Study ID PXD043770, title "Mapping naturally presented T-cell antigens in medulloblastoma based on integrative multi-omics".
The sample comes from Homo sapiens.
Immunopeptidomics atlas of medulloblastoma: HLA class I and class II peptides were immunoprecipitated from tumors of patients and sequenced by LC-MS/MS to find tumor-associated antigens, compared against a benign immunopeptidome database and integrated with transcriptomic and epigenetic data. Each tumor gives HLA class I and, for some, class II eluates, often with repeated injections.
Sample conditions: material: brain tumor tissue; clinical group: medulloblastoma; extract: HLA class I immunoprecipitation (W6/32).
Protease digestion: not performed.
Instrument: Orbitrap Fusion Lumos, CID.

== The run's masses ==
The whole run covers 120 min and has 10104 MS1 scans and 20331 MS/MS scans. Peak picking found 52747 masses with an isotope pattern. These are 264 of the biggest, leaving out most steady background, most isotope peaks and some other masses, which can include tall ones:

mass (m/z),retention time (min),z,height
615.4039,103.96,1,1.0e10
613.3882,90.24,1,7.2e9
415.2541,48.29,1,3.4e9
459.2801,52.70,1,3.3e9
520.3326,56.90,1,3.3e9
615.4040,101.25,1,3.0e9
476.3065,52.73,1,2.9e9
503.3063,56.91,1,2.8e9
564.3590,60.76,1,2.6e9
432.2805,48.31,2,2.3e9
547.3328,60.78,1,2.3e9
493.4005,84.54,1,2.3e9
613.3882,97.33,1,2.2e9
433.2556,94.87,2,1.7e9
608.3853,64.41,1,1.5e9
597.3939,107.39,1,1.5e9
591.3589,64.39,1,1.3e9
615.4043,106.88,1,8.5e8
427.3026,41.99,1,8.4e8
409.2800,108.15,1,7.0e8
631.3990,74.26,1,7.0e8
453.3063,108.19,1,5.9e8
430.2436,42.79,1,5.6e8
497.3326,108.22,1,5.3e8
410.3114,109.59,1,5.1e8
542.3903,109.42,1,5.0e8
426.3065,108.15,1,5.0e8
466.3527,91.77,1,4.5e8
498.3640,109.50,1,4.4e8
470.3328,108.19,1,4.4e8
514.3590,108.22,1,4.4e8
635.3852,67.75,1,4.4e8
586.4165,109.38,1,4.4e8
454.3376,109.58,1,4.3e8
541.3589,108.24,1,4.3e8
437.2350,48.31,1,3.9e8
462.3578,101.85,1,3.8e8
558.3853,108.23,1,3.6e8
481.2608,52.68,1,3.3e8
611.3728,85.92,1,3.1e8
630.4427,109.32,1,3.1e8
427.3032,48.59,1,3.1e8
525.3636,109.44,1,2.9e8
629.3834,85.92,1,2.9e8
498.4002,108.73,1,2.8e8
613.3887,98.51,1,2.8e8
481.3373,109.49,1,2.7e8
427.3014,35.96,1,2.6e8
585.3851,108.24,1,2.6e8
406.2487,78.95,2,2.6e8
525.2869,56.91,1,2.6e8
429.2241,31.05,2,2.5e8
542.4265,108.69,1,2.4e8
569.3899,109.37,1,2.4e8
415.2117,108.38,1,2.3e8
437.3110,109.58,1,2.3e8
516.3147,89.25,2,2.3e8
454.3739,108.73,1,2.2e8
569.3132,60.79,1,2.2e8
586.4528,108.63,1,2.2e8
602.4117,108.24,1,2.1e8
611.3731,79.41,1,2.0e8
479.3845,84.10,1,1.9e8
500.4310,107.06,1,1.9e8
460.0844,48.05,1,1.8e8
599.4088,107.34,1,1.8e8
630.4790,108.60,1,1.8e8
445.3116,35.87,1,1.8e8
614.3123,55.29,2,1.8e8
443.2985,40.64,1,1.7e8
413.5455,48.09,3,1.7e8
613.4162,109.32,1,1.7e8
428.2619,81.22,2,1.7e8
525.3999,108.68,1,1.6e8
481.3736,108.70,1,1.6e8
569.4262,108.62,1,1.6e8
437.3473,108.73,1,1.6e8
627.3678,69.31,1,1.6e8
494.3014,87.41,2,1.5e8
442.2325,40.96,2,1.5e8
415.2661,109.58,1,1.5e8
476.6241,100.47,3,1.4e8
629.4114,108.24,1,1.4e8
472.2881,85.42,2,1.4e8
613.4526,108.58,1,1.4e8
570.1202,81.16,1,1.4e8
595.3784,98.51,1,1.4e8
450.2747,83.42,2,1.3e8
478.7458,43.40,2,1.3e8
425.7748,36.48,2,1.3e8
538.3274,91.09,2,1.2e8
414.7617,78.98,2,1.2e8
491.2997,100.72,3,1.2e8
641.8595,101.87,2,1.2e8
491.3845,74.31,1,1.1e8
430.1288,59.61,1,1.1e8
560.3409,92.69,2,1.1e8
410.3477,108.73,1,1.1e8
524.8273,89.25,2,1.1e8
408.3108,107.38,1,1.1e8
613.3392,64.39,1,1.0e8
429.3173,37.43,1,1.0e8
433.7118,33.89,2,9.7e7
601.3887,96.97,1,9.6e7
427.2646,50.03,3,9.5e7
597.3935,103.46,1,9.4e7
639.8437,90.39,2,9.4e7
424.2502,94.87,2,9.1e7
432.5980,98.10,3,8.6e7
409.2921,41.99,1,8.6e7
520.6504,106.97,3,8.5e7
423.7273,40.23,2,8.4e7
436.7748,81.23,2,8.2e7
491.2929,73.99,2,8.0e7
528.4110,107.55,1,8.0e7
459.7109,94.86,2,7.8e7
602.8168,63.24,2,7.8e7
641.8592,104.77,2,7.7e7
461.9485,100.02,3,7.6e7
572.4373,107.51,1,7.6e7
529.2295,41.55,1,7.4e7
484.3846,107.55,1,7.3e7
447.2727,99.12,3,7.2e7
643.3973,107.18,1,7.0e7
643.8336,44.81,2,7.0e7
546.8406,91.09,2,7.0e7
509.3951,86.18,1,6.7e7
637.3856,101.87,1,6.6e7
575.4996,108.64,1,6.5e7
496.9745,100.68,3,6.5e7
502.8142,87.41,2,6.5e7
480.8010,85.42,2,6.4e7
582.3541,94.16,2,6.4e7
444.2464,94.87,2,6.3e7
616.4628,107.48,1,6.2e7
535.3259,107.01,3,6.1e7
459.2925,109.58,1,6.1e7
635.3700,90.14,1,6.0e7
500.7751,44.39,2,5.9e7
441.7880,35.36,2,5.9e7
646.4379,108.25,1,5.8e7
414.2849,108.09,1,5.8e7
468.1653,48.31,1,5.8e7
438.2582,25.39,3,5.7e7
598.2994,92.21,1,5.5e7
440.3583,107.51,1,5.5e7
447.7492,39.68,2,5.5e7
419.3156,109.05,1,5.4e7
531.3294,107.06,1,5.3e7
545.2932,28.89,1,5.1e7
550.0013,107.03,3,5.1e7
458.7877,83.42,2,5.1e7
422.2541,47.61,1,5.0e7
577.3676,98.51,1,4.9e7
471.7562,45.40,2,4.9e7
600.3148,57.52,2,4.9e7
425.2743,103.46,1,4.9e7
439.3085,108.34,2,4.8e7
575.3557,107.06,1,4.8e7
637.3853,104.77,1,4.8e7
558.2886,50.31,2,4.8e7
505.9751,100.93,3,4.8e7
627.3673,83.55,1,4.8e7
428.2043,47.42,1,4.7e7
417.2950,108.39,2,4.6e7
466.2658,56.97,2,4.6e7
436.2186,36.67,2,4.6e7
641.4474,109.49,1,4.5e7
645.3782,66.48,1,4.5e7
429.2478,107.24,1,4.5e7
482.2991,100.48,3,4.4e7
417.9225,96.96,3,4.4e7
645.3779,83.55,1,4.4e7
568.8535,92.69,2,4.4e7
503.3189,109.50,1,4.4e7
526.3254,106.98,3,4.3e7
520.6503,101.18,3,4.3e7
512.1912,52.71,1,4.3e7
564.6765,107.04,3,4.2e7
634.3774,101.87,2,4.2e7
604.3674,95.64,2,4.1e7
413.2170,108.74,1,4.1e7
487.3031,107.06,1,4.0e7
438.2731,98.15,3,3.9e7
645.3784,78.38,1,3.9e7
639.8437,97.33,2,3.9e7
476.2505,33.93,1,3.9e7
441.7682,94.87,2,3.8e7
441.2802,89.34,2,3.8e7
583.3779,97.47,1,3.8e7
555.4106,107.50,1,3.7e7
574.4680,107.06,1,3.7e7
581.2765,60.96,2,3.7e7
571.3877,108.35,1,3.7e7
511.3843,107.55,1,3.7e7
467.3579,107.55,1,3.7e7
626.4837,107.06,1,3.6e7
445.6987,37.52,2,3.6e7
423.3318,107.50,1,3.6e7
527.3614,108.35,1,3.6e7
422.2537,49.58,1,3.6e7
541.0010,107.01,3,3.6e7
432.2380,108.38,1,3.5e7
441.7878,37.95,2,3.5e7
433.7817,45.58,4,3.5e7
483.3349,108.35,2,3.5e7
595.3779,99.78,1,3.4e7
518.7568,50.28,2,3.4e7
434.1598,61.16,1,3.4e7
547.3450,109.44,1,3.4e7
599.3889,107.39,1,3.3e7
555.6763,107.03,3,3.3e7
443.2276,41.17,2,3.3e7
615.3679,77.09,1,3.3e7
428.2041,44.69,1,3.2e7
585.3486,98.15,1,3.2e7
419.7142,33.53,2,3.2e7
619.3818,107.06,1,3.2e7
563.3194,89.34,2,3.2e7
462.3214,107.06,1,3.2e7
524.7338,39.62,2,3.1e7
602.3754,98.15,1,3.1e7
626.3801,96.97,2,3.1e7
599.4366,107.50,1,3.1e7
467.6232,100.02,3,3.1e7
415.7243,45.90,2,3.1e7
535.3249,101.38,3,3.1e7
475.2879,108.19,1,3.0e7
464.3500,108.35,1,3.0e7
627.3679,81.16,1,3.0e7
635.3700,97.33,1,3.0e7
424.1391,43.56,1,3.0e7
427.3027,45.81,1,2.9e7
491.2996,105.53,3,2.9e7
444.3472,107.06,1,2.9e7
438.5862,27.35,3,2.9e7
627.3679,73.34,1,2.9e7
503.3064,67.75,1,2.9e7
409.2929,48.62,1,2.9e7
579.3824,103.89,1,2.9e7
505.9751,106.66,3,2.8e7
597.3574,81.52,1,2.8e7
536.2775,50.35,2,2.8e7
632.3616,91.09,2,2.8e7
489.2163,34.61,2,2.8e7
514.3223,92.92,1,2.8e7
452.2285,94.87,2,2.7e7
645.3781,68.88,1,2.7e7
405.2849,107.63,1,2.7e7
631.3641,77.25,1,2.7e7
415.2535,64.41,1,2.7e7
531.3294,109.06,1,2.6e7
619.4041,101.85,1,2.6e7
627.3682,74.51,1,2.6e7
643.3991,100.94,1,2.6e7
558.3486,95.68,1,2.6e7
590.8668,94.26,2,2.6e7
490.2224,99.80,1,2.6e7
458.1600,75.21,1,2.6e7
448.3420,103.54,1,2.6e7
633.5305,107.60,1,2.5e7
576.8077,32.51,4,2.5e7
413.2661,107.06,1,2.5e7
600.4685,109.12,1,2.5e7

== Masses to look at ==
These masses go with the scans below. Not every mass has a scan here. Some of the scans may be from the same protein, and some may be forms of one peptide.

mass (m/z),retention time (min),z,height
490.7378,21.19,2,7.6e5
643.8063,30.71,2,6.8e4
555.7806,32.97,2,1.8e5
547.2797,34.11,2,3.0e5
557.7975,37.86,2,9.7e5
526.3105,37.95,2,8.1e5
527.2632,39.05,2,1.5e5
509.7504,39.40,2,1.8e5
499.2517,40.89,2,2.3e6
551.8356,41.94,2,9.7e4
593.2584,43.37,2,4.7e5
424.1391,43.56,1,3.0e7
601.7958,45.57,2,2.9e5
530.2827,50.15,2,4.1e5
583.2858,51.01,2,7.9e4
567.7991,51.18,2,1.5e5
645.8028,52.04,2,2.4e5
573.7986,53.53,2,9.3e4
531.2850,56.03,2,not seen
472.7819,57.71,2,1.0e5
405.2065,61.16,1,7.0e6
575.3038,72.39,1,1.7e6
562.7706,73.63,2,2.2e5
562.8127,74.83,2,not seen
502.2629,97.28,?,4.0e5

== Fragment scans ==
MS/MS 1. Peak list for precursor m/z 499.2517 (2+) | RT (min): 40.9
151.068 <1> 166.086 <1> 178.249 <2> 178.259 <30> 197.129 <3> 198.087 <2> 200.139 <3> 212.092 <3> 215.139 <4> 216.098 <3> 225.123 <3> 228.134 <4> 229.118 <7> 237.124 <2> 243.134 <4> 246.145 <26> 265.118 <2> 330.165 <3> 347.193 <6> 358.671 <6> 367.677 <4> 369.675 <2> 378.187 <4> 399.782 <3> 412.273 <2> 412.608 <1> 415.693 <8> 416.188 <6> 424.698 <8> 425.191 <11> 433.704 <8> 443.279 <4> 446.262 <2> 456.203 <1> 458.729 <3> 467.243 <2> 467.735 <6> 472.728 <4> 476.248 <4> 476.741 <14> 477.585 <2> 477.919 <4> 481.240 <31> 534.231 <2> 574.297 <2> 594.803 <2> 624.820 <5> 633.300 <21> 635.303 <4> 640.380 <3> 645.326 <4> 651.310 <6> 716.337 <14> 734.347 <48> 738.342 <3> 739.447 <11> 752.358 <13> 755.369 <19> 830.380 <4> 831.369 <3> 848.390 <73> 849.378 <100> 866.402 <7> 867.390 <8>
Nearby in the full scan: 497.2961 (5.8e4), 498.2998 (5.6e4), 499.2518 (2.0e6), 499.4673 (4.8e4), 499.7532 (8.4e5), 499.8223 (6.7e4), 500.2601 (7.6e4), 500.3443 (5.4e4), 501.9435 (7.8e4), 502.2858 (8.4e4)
Best candidate: ELGDHVTNL (confidence 99%)
Source protein: Ferritin heavy chain (FTH1, P02794)
Marked peaks: 246.145 y2; 347.193 y3; 446.262 y4; 755.369 y7; 378.187 y7++; 243.134 b2; 651.310 b6; 752.358 b7; 866.402 b8; 433.704 b8++; 228.134 y2-H2O; 229.118 y2-NH3; 330.165 y3-NH3; 738.342 y7-NH3; 369.675 y7-NH3++; 225.123 b2-H2O; 534.231 b5-H2O; 633.300 b6-H2O; 734.347 b7-H2O; 367.677 b7-H2O++; 848.390 b8-H2O; 849.378 b8-NH3; 424.698 b8-H2O++; 425.191 b8-NH3++; 215.139 a2; 198.087 int(TN-H2O); 216.098 int(TN)

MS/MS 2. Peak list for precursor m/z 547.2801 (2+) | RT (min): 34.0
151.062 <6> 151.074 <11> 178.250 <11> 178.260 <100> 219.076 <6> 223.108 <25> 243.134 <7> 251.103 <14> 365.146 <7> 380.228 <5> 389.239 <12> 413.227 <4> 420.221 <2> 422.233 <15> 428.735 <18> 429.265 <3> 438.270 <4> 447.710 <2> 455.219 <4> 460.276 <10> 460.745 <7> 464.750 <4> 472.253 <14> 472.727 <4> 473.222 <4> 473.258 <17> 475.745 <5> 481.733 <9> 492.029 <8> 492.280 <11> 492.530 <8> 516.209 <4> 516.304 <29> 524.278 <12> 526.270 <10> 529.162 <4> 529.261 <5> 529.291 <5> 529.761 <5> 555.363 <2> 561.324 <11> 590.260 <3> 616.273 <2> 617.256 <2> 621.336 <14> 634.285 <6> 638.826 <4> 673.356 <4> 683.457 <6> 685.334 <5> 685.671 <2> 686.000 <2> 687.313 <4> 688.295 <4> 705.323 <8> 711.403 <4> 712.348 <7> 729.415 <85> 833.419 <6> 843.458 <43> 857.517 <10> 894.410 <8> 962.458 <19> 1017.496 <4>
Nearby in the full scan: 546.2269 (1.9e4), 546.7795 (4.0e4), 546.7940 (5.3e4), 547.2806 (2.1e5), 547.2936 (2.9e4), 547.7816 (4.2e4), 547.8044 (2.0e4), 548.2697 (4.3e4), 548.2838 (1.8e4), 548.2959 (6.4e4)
Best candidate: SYNPATAKEI (confidence 99%)
Source protein: Carbonic anhydrase 1 (CA1, P00915)
Marked peaks: 389.239 y3; 460.276 y4; 561.324 y5; 729.415 y7; 843.458 y8; 422.233 y8++; 251.103 b2; 365.146 b3; 634.285 b6; 705.323 b7; 833.419 b8; 962.458 b9; 481.733 b9++; 243.134 y2-H2O; 711.403 y7-H2O; 413.227 y8-H2O++; 516.209 b5-NH3; 616.273 b6-H2O; 617.256 b6-NH3; 687.313 b7-H2O; 688.295 b7-NH3; 472.727 b9-H2O++; 473.222 b9-NH3++; 223.108 a2

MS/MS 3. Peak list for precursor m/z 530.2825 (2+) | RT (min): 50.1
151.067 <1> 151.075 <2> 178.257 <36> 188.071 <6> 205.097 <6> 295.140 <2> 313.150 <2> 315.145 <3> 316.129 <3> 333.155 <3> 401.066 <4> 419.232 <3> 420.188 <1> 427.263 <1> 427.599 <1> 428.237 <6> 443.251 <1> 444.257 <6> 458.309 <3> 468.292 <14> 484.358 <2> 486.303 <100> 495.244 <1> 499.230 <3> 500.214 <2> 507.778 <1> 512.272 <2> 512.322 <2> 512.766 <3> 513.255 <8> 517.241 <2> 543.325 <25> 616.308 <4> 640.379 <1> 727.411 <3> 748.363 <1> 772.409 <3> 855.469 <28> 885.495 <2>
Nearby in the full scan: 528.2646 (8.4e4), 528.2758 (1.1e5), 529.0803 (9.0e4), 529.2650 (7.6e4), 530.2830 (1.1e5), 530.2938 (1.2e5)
Best candidate: SSLRVPSQW (confidence 99%)
Source protein: Cathepsin S (CTSS, P25774)
Marked peaks: 205.097 y1; 333.155 y2; 420.188 y3; 517.241 y4; 616.308 y5; 772.409 y6; 885.495 y7; 443.251 y7++; 444.257 b4; 543.325 b5; 640.379 b6; 727.411 b7; 855.469 b8; 428.237 b8++; 315.145 y2-H2O; 316.129 y2-NH3; 499.230 y4-H2O; 500.214 y4-NH3; 419.232 b8-H2O++; 295.140 int(PSQ-H2O); 313.150 int(PSQ)

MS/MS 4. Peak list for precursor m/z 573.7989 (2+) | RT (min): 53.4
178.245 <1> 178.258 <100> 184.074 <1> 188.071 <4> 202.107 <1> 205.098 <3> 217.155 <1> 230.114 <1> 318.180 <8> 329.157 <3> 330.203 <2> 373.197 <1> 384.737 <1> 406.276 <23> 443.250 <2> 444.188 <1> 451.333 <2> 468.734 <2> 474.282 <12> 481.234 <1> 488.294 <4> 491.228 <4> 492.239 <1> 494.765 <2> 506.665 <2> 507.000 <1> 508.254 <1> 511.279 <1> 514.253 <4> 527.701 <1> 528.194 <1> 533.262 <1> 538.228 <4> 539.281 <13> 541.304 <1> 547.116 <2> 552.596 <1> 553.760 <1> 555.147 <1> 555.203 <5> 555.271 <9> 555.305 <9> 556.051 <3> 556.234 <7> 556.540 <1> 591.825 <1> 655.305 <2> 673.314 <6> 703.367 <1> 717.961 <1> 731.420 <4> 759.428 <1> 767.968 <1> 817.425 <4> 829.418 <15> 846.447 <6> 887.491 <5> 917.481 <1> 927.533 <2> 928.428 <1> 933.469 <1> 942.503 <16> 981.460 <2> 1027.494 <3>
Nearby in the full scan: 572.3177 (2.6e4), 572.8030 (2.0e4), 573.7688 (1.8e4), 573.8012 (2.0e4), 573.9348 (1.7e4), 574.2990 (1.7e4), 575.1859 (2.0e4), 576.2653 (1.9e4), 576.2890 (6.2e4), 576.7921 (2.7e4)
Best candidate: SAAADSAVRLW (confidence 99%)
Source protein: Elongator complex protein 2 (ELP2, Q6IA86)
Marked peaks: 205.098 y1; 318.180 y2; 474.282 y3; 731.420 y6; 846.447 y7; 917.481 y8; 494.765 y9++; 230.114 b3; 673.314 b8; 829.418 b9; 942.503 b10; 556.234 b7-H2O; 655.305 b8-H2O

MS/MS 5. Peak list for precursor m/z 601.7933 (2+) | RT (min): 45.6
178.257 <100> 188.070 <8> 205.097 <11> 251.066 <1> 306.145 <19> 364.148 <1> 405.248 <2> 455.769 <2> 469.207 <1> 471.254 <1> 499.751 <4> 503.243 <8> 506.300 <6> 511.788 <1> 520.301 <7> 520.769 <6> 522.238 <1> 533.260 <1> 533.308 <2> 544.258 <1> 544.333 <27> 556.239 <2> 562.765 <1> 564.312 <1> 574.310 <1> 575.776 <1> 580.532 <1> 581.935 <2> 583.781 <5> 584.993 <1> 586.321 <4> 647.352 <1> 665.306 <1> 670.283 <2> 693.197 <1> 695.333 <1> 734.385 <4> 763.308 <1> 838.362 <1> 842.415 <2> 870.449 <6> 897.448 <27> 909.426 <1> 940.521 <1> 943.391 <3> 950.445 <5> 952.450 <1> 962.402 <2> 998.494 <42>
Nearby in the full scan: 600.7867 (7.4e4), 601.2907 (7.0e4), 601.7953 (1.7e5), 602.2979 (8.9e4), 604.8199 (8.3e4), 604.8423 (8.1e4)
Best candidate: KIYQNSYTW (confidence 99%)
Source protein: ABC-type organic anion transporter ABCA8 (ABCA8, O94911)
Marked peaks: 205.097 y1; 306.145 y2; 469.207 y3; 556.239 y4; 670.283 y5; 405.248 b3; 533.308 b4; 647.352 b5; 734.385 b6; 897.448 b7; 998.494 b8; 499.751 b8++; 943.391 y7-H2O

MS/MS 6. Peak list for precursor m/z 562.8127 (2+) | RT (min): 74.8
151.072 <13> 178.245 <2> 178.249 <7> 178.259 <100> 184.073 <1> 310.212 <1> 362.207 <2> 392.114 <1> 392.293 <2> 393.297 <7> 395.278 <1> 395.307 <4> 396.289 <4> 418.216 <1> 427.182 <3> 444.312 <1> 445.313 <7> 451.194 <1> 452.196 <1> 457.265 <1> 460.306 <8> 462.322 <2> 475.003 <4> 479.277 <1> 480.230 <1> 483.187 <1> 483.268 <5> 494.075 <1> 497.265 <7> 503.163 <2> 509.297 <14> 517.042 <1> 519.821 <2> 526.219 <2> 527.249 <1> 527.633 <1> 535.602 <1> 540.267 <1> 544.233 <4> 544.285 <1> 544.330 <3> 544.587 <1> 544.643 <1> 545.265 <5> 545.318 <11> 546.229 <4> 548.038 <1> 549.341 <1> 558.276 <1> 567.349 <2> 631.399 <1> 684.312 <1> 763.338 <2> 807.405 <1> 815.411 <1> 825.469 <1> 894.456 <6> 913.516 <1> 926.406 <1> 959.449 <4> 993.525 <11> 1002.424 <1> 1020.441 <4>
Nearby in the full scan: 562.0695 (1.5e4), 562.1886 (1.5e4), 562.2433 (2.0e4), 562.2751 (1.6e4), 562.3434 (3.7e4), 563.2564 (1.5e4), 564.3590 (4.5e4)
Best candidate: PVILGSPDDVL (confidence 85%)
Source protein: Fructose-1,6-bisphosphatase 1 (FBP1, P09467)
Marked peaks: 558.276 y5; 815.411 y8; 310.212 b3; 567.349 b6; 894.456 b9; 993.525 b10; 540.267 y5-H2O; 684.312 y7-H2O; 549.341 b6-H2O

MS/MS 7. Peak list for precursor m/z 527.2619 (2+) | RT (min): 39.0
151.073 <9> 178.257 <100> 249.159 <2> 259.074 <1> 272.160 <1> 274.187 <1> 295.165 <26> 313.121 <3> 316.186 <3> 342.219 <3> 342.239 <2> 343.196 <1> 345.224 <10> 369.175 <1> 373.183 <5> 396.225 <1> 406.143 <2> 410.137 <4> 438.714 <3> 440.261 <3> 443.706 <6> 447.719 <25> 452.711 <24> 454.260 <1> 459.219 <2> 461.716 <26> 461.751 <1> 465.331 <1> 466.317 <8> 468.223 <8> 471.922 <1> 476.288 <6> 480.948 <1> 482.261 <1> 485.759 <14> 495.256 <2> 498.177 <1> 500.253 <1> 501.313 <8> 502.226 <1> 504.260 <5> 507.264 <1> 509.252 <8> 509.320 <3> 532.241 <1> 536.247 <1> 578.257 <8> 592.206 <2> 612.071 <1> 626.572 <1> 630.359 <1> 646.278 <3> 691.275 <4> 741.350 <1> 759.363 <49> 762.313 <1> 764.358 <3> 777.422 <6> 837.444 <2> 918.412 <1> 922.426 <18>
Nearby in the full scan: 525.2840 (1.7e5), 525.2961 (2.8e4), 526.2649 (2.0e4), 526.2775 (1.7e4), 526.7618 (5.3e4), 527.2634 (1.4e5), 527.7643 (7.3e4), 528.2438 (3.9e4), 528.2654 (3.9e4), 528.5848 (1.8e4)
Best candidate: SEREGSIYL (confidence 98%)
Source protein: Stabilin-1 (STAB1, Q9NY15)
Marked peaks: 295.165 y2; 837.444 y7; 373.183 b3; 502.226 b4; 646.278 b6; 759.363 b7; 922.426 b8; 461.716 b8++; 741.350 b7-H2O; 452.711 b8-H2O++

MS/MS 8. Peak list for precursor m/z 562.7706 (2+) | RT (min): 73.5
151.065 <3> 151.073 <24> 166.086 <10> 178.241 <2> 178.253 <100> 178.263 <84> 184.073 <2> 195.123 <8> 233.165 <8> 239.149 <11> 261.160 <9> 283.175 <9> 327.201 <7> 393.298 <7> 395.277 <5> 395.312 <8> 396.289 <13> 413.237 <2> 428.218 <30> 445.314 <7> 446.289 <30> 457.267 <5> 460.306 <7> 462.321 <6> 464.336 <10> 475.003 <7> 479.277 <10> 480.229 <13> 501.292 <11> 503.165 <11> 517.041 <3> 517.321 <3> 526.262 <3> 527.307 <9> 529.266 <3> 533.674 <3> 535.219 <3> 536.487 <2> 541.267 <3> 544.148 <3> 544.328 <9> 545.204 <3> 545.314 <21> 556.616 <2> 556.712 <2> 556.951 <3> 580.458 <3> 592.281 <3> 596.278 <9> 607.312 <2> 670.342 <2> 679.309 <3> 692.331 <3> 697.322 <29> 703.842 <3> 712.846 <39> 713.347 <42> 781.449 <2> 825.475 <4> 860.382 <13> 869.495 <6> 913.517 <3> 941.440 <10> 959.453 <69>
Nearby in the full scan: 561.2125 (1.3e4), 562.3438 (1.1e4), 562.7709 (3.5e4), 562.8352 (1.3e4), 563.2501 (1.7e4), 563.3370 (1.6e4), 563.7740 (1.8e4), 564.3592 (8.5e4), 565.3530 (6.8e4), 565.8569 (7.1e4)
Best candidate: ATLM[+15.9949]YTYVF (confidence 99%)
Source protein: E3 ubiquitin-protein ligase ARIH1 (ARIH1, Q9Y4X5)
Marked peaks: 166.086 y1; 428.218 y3; 529.266 y4; 692.331 y5; 596.278 b5; 697.322 b6; 860.382 b7; 959.453 b8; 679.309 b6-H2O; 941.440 b8-H2O

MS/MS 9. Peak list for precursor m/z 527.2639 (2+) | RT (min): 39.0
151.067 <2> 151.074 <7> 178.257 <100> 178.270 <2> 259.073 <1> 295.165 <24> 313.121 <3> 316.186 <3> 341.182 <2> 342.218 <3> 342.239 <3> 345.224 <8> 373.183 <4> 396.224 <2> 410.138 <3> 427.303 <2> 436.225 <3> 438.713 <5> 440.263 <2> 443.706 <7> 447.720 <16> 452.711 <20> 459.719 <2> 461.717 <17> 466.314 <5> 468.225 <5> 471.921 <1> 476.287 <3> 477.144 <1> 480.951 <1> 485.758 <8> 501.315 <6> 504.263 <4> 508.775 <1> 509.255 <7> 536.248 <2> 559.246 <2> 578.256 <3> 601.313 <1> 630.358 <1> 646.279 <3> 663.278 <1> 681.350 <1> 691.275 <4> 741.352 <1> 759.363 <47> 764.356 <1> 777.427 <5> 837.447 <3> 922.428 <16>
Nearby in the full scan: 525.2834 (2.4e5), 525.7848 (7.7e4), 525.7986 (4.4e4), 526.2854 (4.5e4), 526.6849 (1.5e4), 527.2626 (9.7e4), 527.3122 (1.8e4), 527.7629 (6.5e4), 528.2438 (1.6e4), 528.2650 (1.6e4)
The same precursor as scan 7 and at about the same time. Recurring here: scan 7's b3, b6, b7, b8, b8++, y2 and y7.
Best candidate: SEREGSIYL (confidence 99%)
Source protein: Stabilin-1 (STAB1, Q9NY15)
Marked peaks: 295.165 y2; 681.350 y6; 837.447 y7; 373.183 b3; 559.246 b5; 646.279 b6; 759.363 b7; 922.428 b8; 461.717 b8++; 741.352 b7-H2O; 452.711 b8-H2O++

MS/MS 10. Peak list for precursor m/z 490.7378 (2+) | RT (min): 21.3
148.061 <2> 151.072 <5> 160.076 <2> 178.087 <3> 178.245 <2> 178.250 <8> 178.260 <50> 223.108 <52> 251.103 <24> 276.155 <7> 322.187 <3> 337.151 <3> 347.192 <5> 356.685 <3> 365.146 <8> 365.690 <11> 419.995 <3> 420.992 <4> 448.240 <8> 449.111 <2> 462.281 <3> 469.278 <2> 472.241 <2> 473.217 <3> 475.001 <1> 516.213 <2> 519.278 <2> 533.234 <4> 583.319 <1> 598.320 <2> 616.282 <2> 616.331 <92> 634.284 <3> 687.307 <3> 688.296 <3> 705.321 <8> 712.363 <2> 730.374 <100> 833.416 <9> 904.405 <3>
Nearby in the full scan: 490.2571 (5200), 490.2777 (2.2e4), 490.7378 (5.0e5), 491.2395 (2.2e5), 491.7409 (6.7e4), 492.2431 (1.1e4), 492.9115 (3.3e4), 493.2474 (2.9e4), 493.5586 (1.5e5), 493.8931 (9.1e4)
Compared with scan 2, this peptide measures about 113.08 Da lighter. Shared peaks include scan 2's b2, b3, b6, b7 and b8. Shifted by that mass: that scan's y3 to 276.155 (y2 here), y4 to 347.192 (y3 here), y5 to 448.240 (y4 here), y7 to 616.331 (y6 here), y8 to 730.374 (y7 here).
Best candidate: SYNPATAKE (confidence 99%)
Source protein: Carbonic anhydrase 1 (CA1, P00915)
Marked peaks: 148.061 y1; 276.155 y2; 347.192 y3; 448.240 y4; 519.278 y5; 616.331 y6; 730.374 y7; 365.690 y7++; 251.103 b2; 365.146 b3; 533.234 b5; 634.284 b6; 705.321 b7; 833.416 b8; 598.320 y6-H2O; 712.363 y7-H2O; 356.685 y7-H2O++; 516.213 b5-NH3; 687.307 b7-H2O; 688.296 b7-NH3; 223.108 a2; 337.151 a3; 469.278 int(PATAK)

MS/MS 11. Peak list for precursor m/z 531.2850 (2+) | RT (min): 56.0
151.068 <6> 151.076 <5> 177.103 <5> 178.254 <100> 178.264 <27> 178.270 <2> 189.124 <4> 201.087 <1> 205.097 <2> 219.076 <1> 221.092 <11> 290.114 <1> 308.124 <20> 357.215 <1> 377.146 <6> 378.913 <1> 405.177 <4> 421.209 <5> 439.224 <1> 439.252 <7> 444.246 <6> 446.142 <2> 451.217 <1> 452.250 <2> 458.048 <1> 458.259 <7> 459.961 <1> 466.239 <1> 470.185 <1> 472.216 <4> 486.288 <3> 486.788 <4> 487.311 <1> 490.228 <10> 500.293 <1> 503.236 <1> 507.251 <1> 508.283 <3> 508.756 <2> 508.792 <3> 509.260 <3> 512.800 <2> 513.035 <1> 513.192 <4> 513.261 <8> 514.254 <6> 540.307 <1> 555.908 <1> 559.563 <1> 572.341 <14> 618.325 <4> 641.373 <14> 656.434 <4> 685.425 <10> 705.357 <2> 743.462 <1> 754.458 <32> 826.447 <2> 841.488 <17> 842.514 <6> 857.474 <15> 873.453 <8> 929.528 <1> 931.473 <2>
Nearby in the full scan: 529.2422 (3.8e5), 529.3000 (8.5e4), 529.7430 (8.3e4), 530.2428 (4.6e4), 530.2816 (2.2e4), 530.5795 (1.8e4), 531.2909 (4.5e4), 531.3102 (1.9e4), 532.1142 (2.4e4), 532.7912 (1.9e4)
Best candidate: GFGDLKSPAGL (confidence 99%)
Source protein: Elongation factor 1-beta (EEF1B2, P24534)
Marked peaks: 189.124 y2; 357.215 y4; 444.246 y5; 572.341 y6; 685.425 y7; 857.474 y9; 205.097 b2; 377.146 b4; 490.228 b5; 618.325 b6; 705.357 b7; 873.453 b9; 472.216 b5-H2O; 177.103 a2

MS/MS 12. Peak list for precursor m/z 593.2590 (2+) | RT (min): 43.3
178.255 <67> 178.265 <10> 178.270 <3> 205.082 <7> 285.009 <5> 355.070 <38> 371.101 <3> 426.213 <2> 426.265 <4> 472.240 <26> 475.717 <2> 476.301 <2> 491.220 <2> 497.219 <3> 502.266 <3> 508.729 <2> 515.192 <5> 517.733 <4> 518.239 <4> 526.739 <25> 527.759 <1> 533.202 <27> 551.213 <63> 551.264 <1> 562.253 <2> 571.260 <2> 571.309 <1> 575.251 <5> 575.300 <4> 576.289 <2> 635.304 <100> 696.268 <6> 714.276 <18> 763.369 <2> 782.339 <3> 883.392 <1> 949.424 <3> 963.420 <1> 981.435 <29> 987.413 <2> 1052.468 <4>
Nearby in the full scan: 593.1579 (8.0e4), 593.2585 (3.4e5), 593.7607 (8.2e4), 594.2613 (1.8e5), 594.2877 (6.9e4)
Best candidate: SGGTTM[+15.9949]YPGIAD (confidence 99%)
Source protein: Actin, cytoplasmic 1 (ACTB, P60709) (or a close relative)
Marked peaks: 205.082 y2; 472.240 y5; 635.304 y6; 782.339 y7; 883.392 y8; 551.213 b6; 714.276 b7; 981.435 b10; 1052.468 b11; 533.202 b6-H2O; 696.268 b7-H2O; 963.420 b10-H2O

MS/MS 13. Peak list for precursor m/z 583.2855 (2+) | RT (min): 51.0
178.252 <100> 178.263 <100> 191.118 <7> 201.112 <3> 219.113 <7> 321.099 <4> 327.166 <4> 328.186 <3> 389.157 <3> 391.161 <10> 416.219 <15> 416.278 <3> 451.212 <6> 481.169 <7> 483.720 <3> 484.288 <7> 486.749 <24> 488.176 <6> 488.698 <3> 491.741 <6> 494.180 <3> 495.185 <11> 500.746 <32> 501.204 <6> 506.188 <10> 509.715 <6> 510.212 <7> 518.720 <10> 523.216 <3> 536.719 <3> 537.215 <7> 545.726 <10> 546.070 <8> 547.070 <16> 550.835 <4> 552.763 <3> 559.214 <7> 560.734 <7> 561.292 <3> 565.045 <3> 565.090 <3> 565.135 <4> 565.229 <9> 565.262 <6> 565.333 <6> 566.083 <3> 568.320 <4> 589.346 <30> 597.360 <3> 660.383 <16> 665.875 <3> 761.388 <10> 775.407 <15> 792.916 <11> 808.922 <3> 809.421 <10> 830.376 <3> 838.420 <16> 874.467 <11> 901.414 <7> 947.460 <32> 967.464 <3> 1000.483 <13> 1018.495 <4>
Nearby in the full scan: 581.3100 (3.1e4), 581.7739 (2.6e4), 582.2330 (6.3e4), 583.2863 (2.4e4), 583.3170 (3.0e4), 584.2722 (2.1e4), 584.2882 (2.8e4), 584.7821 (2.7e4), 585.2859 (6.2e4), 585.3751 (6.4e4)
Best candidate: FAGDDAPRAVF (confidence 99%)
Source protein: Actin, cytoplasmic 1 (ACTB, P60709) (or a close relative)
Marked peaks: 589.346 y5; 660.383 y6; 775.407 y7; 947.460 y9; 1018.495 y10; 219.113 b2; 391.161 b4; 506.188 b5; 830.376 b8; 901.414 b9; 451.212 b9++; 1000.483 b10; 500.746 b10++; 488.176 b5-H2O; 559.214 b6-H2O; 491.741 b10-H2O++; 191.118 a2

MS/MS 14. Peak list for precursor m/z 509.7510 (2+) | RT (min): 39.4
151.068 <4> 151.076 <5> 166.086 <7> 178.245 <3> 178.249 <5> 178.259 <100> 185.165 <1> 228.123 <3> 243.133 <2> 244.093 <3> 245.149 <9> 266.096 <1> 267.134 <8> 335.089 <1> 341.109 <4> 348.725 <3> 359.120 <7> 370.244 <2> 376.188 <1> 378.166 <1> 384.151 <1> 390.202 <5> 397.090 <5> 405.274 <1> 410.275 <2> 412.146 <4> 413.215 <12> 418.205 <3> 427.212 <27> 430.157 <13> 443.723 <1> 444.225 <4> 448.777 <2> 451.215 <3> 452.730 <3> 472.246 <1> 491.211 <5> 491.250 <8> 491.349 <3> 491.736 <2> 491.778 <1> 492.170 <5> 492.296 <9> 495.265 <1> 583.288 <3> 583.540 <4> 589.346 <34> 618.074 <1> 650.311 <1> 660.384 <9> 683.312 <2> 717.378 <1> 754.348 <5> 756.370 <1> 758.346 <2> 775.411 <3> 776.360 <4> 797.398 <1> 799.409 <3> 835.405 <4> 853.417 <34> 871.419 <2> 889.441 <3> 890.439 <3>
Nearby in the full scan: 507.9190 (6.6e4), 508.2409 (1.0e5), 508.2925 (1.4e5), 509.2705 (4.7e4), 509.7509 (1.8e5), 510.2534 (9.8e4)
Compared with scan 13, the neutral mass is about 147.07 Da lighter. The peaks in common include that scan's y5, y6 and y7. Moved by the same mass: that scan's b4 to 244.093 (b3 here), b5 to 359.120 (b4 here), b8 to 683.312 (b7 here), b9 to 754.348 (b8 here), b10 to 853.417 (b9 here).
Best candidate: AGDDAPRAVF (confidence 99%)
Source protein: Actin, cytoplasmic 1 (ACTB, P60709) (or a close relative)
Marked peaks: 166.086 y1; 492.296 y4; 589.346 y5; 660.384 y6; 775.411 y7; 890.439 y8; 244.093 b3; 359.120 b4; 430.157 b5; 683.312 b7; 754.348 b8; 853.417 b9; 427.212 b9++; 341.109 b4-H2O; 412.146 b5-H2O; 835.405 b9-H2O; 418.205 b9-H2O++

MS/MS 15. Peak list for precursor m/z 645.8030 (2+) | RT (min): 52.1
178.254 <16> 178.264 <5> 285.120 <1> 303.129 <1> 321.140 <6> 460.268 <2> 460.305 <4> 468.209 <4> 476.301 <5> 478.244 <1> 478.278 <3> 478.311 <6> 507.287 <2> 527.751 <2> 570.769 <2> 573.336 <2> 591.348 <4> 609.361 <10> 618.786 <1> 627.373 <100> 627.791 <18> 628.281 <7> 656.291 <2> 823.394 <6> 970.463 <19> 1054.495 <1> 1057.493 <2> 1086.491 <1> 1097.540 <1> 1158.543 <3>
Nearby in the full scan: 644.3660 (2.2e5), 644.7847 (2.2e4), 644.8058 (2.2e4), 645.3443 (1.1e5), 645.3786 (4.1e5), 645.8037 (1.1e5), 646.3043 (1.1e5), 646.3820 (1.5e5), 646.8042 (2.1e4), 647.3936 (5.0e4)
Best candidate: [+42.0106]-SFTTRSTFSTN (confidence 99%)
Source protein: Keratin, type I cytoskeletal 18 (KRT18, P05783) (or a close relative)
Marked peaks: 321.140 y3; 468.209 y4; 656.291 y6; 823.394 b7; 970.463 b8; 1057.493 b9; 1158.543 b10; 303.129 y3-H2O; 570.769 b10-H2O++

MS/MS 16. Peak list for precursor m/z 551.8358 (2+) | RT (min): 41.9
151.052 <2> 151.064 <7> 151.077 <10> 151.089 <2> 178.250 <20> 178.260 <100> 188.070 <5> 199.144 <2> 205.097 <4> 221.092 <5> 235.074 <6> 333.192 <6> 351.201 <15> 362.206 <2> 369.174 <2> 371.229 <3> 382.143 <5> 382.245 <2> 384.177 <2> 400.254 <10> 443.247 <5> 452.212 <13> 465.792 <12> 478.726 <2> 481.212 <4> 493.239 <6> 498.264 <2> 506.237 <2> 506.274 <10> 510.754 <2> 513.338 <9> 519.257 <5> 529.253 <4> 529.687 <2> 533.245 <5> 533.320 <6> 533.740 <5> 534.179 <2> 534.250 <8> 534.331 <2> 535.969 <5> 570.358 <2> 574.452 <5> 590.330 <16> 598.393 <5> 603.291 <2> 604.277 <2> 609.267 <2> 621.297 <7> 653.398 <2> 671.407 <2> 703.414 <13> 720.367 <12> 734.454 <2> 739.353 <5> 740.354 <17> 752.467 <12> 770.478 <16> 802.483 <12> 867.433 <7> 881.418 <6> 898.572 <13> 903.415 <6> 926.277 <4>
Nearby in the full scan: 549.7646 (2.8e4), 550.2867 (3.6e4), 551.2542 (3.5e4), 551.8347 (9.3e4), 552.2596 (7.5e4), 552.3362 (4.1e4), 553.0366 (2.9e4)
Best candidate: ATKVLGTVKW (confidence 99%)
Source protein: Y-box-binding protein 1 (YBX1, P67809) (or a close relative)
Marked peaks: 205.097 y1; 333.192 y2; 590.330 y5; 703.414 y6; 802.483 y7; 465.792 y8++; 400.254 b4; 513.338 b5; 570.358 b6; 671.407 b7; 770.478 b8; 898.572 b9; 382.245 b4-H2O; 653.398 b7-H2O; 752.467 b8-H2O; 371.229 int(VLGT)

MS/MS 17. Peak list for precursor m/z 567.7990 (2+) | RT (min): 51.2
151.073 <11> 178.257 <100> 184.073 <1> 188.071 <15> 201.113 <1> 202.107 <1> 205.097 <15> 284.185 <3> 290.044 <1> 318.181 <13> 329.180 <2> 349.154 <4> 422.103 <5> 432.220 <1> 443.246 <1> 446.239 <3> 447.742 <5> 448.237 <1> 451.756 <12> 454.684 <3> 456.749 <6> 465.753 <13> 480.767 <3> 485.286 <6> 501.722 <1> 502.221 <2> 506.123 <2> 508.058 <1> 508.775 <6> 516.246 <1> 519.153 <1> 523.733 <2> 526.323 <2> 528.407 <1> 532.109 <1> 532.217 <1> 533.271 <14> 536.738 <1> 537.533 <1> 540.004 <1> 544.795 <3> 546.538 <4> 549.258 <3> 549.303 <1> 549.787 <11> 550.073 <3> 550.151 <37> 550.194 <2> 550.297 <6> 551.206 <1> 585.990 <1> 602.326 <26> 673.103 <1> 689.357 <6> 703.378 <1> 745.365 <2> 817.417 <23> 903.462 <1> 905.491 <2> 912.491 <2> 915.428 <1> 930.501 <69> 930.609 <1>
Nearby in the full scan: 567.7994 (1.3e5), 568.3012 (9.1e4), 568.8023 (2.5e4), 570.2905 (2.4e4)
Best candidate: SSTRGISQLW (confidence 98%)
Source protein: Nuclear envelope pore membrane protein POM 121 (POM121, Q96HA1) (or a close relative)
Marked peaks: 205.097 y1; 318.181 y2; 446.239 y3; 533.271 y4; 703.378 y6; 480.767 y8++; 432.220 b4; 602.326 b6; 689.357 b7; 817.417 b8; 930.501 b9; 465.753 b9++; 516.246 y4-NH3; 912.491 b9-H2O; 456.749 b9-H2O++; 329.180 int(ISQ)

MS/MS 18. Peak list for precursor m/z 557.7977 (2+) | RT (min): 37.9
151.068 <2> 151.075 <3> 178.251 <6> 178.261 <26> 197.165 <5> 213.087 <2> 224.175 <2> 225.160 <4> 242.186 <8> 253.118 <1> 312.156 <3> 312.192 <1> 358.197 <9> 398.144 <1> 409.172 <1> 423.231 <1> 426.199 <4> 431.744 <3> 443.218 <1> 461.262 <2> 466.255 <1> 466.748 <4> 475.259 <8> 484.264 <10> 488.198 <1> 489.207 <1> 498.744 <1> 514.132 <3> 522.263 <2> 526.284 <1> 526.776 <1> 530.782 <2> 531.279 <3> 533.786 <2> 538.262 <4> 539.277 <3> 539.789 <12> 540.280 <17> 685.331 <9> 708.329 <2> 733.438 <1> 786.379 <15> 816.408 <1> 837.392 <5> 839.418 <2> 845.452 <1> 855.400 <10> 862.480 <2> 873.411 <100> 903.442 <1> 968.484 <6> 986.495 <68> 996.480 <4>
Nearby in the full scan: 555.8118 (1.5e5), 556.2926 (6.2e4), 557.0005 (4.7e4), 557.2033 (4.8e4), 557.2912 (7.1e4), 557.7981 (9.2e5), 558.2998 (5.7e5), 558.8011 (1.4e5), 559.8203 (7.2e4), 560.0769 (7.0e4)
Best candidate: KLSTFRESF (confidence 99%)
Source protein: Nuclear autoantigen Sp-100 (SP100, P23497)
Marked peaks: 253.118 y2; 538.262 y4; 685.331 y5; 786.379 y6; 873.411 y7; 986.495 y8; 242.186 b2; 733.438 b6; 862.480 b7; 431.744 b7++; 475.259 b8++; 855.400 y7-H2O; 968.484 y8-H2O; 224.175 b2-H2O; 225.160 b2-NH3; 312.192 b3-NH3; 845.452 b7-NH3; 423.231 b7-NH3++; 466.255 b8-H2O++; 466.748 b8-NH3++

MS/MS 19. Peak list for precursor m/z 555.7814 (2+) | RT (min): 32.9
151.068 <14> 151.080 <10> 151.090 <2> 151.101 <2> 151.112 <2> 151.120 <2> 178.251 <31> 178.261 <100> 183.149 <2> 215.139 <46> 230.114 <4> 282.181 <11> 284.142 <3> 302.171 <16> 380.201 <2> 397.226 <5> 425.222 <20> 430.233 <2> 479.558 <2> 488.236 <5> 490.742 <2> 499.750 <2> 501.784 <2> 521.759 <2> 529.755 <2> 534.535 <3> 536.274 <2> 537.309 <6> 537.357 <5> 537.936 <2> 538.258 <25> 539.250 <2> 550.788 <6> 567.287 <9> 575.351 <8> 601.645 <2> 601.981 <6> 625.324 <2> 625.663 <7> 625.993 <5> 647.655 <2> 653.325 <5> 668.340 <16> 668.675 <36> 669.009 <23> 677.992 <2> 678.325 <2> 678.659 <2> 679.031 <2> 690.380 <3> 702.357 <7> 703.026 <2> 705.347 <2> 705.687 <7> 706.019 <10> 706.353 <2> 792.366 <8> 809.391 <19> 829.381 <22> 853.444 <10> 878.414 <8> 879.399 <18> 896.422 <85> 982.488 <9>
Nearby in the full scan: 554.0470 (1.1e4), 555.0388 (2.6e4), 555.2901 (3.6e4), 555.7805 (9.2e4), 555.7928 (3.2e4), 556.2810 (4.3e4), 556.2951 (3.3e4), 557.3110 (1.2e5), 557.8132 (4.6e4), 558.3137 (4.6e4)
Best candidate: PIANGNNQSPV (confidence 99%)
Source protein: Carbonic anhydrase 1 (CA1, P00915)
Marked peaks: 215.139 y2; 302.171 y3; 430.233 y4; 829.381 y8; 282.181 b3; 567.287 b6; 809.391 b8; 896.422 b9; 792.366 b8-NH3; 878.414 b9-H2O; 879.399 b9-NH3; 183.149 a2

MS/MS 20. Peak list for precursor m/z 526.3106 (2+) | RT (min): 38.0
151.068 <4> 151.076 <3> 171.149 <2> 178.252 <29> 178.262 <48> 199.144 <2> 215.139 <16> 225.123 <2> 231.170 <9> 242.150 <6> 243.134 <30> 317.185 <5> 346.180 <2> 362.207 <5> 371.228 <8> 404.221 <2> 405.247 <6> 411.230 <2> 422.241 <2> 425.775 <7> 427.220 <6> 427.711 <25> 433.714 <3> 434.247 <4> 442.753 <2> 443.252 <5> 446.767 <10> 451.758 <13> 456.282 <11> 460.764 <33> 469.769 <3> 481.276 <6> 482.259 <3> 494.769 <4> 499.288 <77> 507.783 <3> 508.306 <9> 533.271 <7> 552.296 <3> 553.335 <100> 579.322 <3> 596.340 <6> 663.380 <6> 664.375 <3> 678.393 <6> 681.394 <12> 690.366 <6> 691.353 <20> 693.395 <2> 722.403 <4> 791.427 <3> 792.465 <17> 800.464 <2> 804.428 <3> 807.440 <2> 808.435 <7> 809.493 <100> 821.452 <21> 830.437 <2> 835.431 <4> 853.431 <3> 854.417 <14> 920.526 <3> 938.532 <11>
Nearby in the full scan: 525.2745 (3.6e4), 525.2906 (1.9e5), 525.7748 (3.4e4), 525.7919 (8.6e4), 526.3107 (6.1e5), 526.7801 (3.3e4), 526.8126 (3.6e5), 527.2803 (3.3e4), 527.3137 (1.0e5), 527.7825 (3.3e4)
Best candidate: IEKQPPQVL (confidence 99%)
Source protein: Signal transducer and activator of transcription 5A (STAT5A, P42229) (or a close relative)
Marked peaks: 231.170 y2; 456.282 y4; 553.335 y5; 681.394 y6; 809.493 y7; 405.247 y7++; 938.532 y8; 469.769 y8++; 243.134 b2; 371.228 b3; 499.288 b4; 596.340 b5; 693.395 b6; 821.452 b7; 411.230 b7++; 920.526 b8; 460.764 b8++; 792.465 y7-NH3; 225.123 b2-H2O; 481.276 b4-H2O; 482.259 b4-NH3; 804.428 b7-NH3; 451.758 b8-H2O++; 215.139 a2; 422.241 int(PPQV)

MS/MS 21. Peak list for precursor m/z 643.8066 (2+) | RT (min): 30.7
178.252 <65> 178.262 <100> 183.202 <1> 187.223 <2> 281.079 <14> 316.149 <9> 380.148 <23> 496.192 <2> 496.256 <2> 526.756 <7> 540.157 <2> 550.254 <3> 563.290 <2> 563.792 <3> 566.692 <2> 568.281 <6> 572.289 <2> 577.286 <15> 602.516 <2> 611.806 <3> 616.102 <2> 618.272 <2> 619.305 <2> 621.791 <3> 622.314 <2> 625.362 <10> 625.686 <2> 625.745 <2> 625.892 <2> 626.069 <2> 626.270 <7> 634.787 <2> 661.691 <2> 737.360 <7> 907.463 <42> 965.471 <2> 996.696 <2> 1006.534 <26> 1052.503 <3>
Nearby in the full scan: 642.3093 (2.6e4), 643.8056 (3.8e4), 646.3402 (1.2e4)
Best candidate: YASGRTTGIVM[+15.9949]D (confidence 99%)
Source protein: Actin, cytoplasmic 1 (ACTB, P60709) (or a close relative)
Marked peaks: 281.079 y2; 380.148 y3; 550.254 y5; 965.471 y9; 1052.503 y10; 526.756 y10++; 737.360 b7; 907.463 b9; 1006.534 b10; 577.286 b11++; 316.149 y3-CH4SO; 568.281 b11-H2O++; 611.806 p-CH4SO++

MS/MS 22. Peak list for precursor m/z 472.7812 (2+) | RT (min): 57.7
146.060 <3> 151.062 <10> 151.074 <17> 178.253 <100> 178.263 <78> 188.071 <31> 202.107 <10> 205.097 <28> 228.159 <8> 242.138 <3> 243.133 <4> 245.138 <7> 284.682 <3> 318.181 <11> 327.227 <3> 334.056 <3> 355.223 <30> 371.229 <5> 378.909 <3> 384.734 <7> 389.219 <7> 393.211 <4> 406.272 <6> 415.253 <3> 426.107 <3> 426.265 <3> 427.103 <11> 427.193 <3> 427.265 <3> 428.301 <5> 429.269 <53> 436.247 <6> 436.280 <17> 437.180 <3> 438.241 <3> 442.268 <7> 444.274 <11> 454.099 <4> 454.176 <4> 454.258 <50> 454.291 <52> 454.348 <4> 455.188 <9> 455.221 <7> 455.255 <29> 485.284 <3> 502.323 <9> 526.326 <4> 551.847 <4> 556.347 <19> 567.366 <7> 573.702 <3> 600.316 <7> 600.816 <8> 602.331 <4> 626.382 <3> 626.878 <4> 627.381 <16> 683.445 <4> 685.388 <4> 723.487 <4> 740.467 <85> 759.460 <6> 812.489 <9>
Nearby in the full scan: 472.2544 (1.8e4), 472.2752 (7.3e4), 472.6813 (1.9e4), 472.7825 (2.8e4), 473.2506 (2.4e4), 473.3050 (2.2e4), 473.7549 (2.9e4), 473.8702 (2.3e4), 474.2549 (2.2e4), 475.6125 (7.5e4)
Best candidate: KTIGGVALW (confidence 98%)
Source protein: ABC-type organic anion transporter ABCA8 (ABCA8, O94911)
Marked peaks: 205.097 y1; 318.181 y2; 389.219 y3; 602.331 y6; 556.347 b6; 627.381 b7; 740.467 b8

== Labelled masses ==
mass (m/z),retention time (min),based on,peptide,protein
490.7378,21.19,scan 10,SYNPATAKE,CA1
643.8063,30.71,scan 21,YASGRTTGIVM[+15.9949]D,ACTB (or a close relative)
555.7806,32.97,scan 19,PIANGNNQSPV,CA1
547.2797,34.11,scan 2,SYNPATAKEI,CA1
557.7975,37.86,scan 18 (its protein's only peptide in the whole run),KLSTFRESF,SP100 (rests on one peptide)
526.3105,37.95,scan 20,IEKQPPQVL,STAT5A (or a close relative)
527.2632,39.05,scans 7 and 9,SEREGSIYL,STAB1
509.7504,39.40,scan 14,AGDDAPRAVF,ACTB (or a close relative)
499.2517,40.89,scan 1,ELGDHVTNL,FTH1
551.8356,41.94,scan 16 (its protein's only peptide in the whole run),ATKVLGTVKW,YBX1 (or a close relative) (rests on one peptide)
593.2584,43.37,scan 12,SGGTTM[+15.9949]YPGIAD,ACTB (or a close relative)
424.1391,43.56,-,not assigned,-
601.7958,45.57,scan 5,KIYQNSYTW,ABCA8
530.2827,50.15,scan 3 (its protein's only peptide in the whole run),SSLRVPSQW,CTSS (rests on one peptide)
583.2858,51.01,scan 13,FAGDDAPRAVF,ACTB (or a close relative)
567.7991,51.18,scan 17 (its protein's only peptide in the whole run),SSTRGISQLW,POM121 (or a close relative) (rests on one peptide)
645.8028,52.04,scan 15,[+42.0106]-SFTTRSTFSTN,KRT18 (or a close relative)
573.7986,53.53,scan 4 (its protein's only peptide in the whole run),SAAADSAVRLW,ELP2 (rests on one peptide)
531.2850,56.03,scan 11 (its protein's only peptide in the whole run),GFGDLKSPAGL,EEF1B2 (rests on one peptide)
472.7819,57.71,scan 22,KTIGGVALW,ABCA8
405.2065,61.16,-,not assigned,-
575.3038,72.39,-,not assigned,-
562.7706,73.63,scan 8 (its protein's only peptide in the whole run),ATLM[+15.9949]YTYVF,ARIH1 (rests on one peptide)
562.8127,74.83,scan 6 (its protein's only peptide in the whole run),PVILGSPDDVL,FBP1 (rests on one peptide)
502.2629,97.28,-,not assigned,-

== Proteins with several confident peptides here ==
- Scans 2, 10 and 19: 3 peptides of Carbonic anhydrase 1 (CA1, P00915). These scans cover residues 22-32 and 51-60 of its 261 residues.
- Scans 5 and 22: 2 peptides of ABC-type organic anion transporter ABCA8 (ABCA8, O94911). These scans cover residues 833-841 and 885-893 of its 1621 residues.
- Scans 12, 13, 14 and 21: 4 peptides of Actin, cytoplasmic 1 (ACTB, P60709). These scans cover residues 21-31, 143-154 and 300-311 of its 375 residues. Each could also come from a close relative.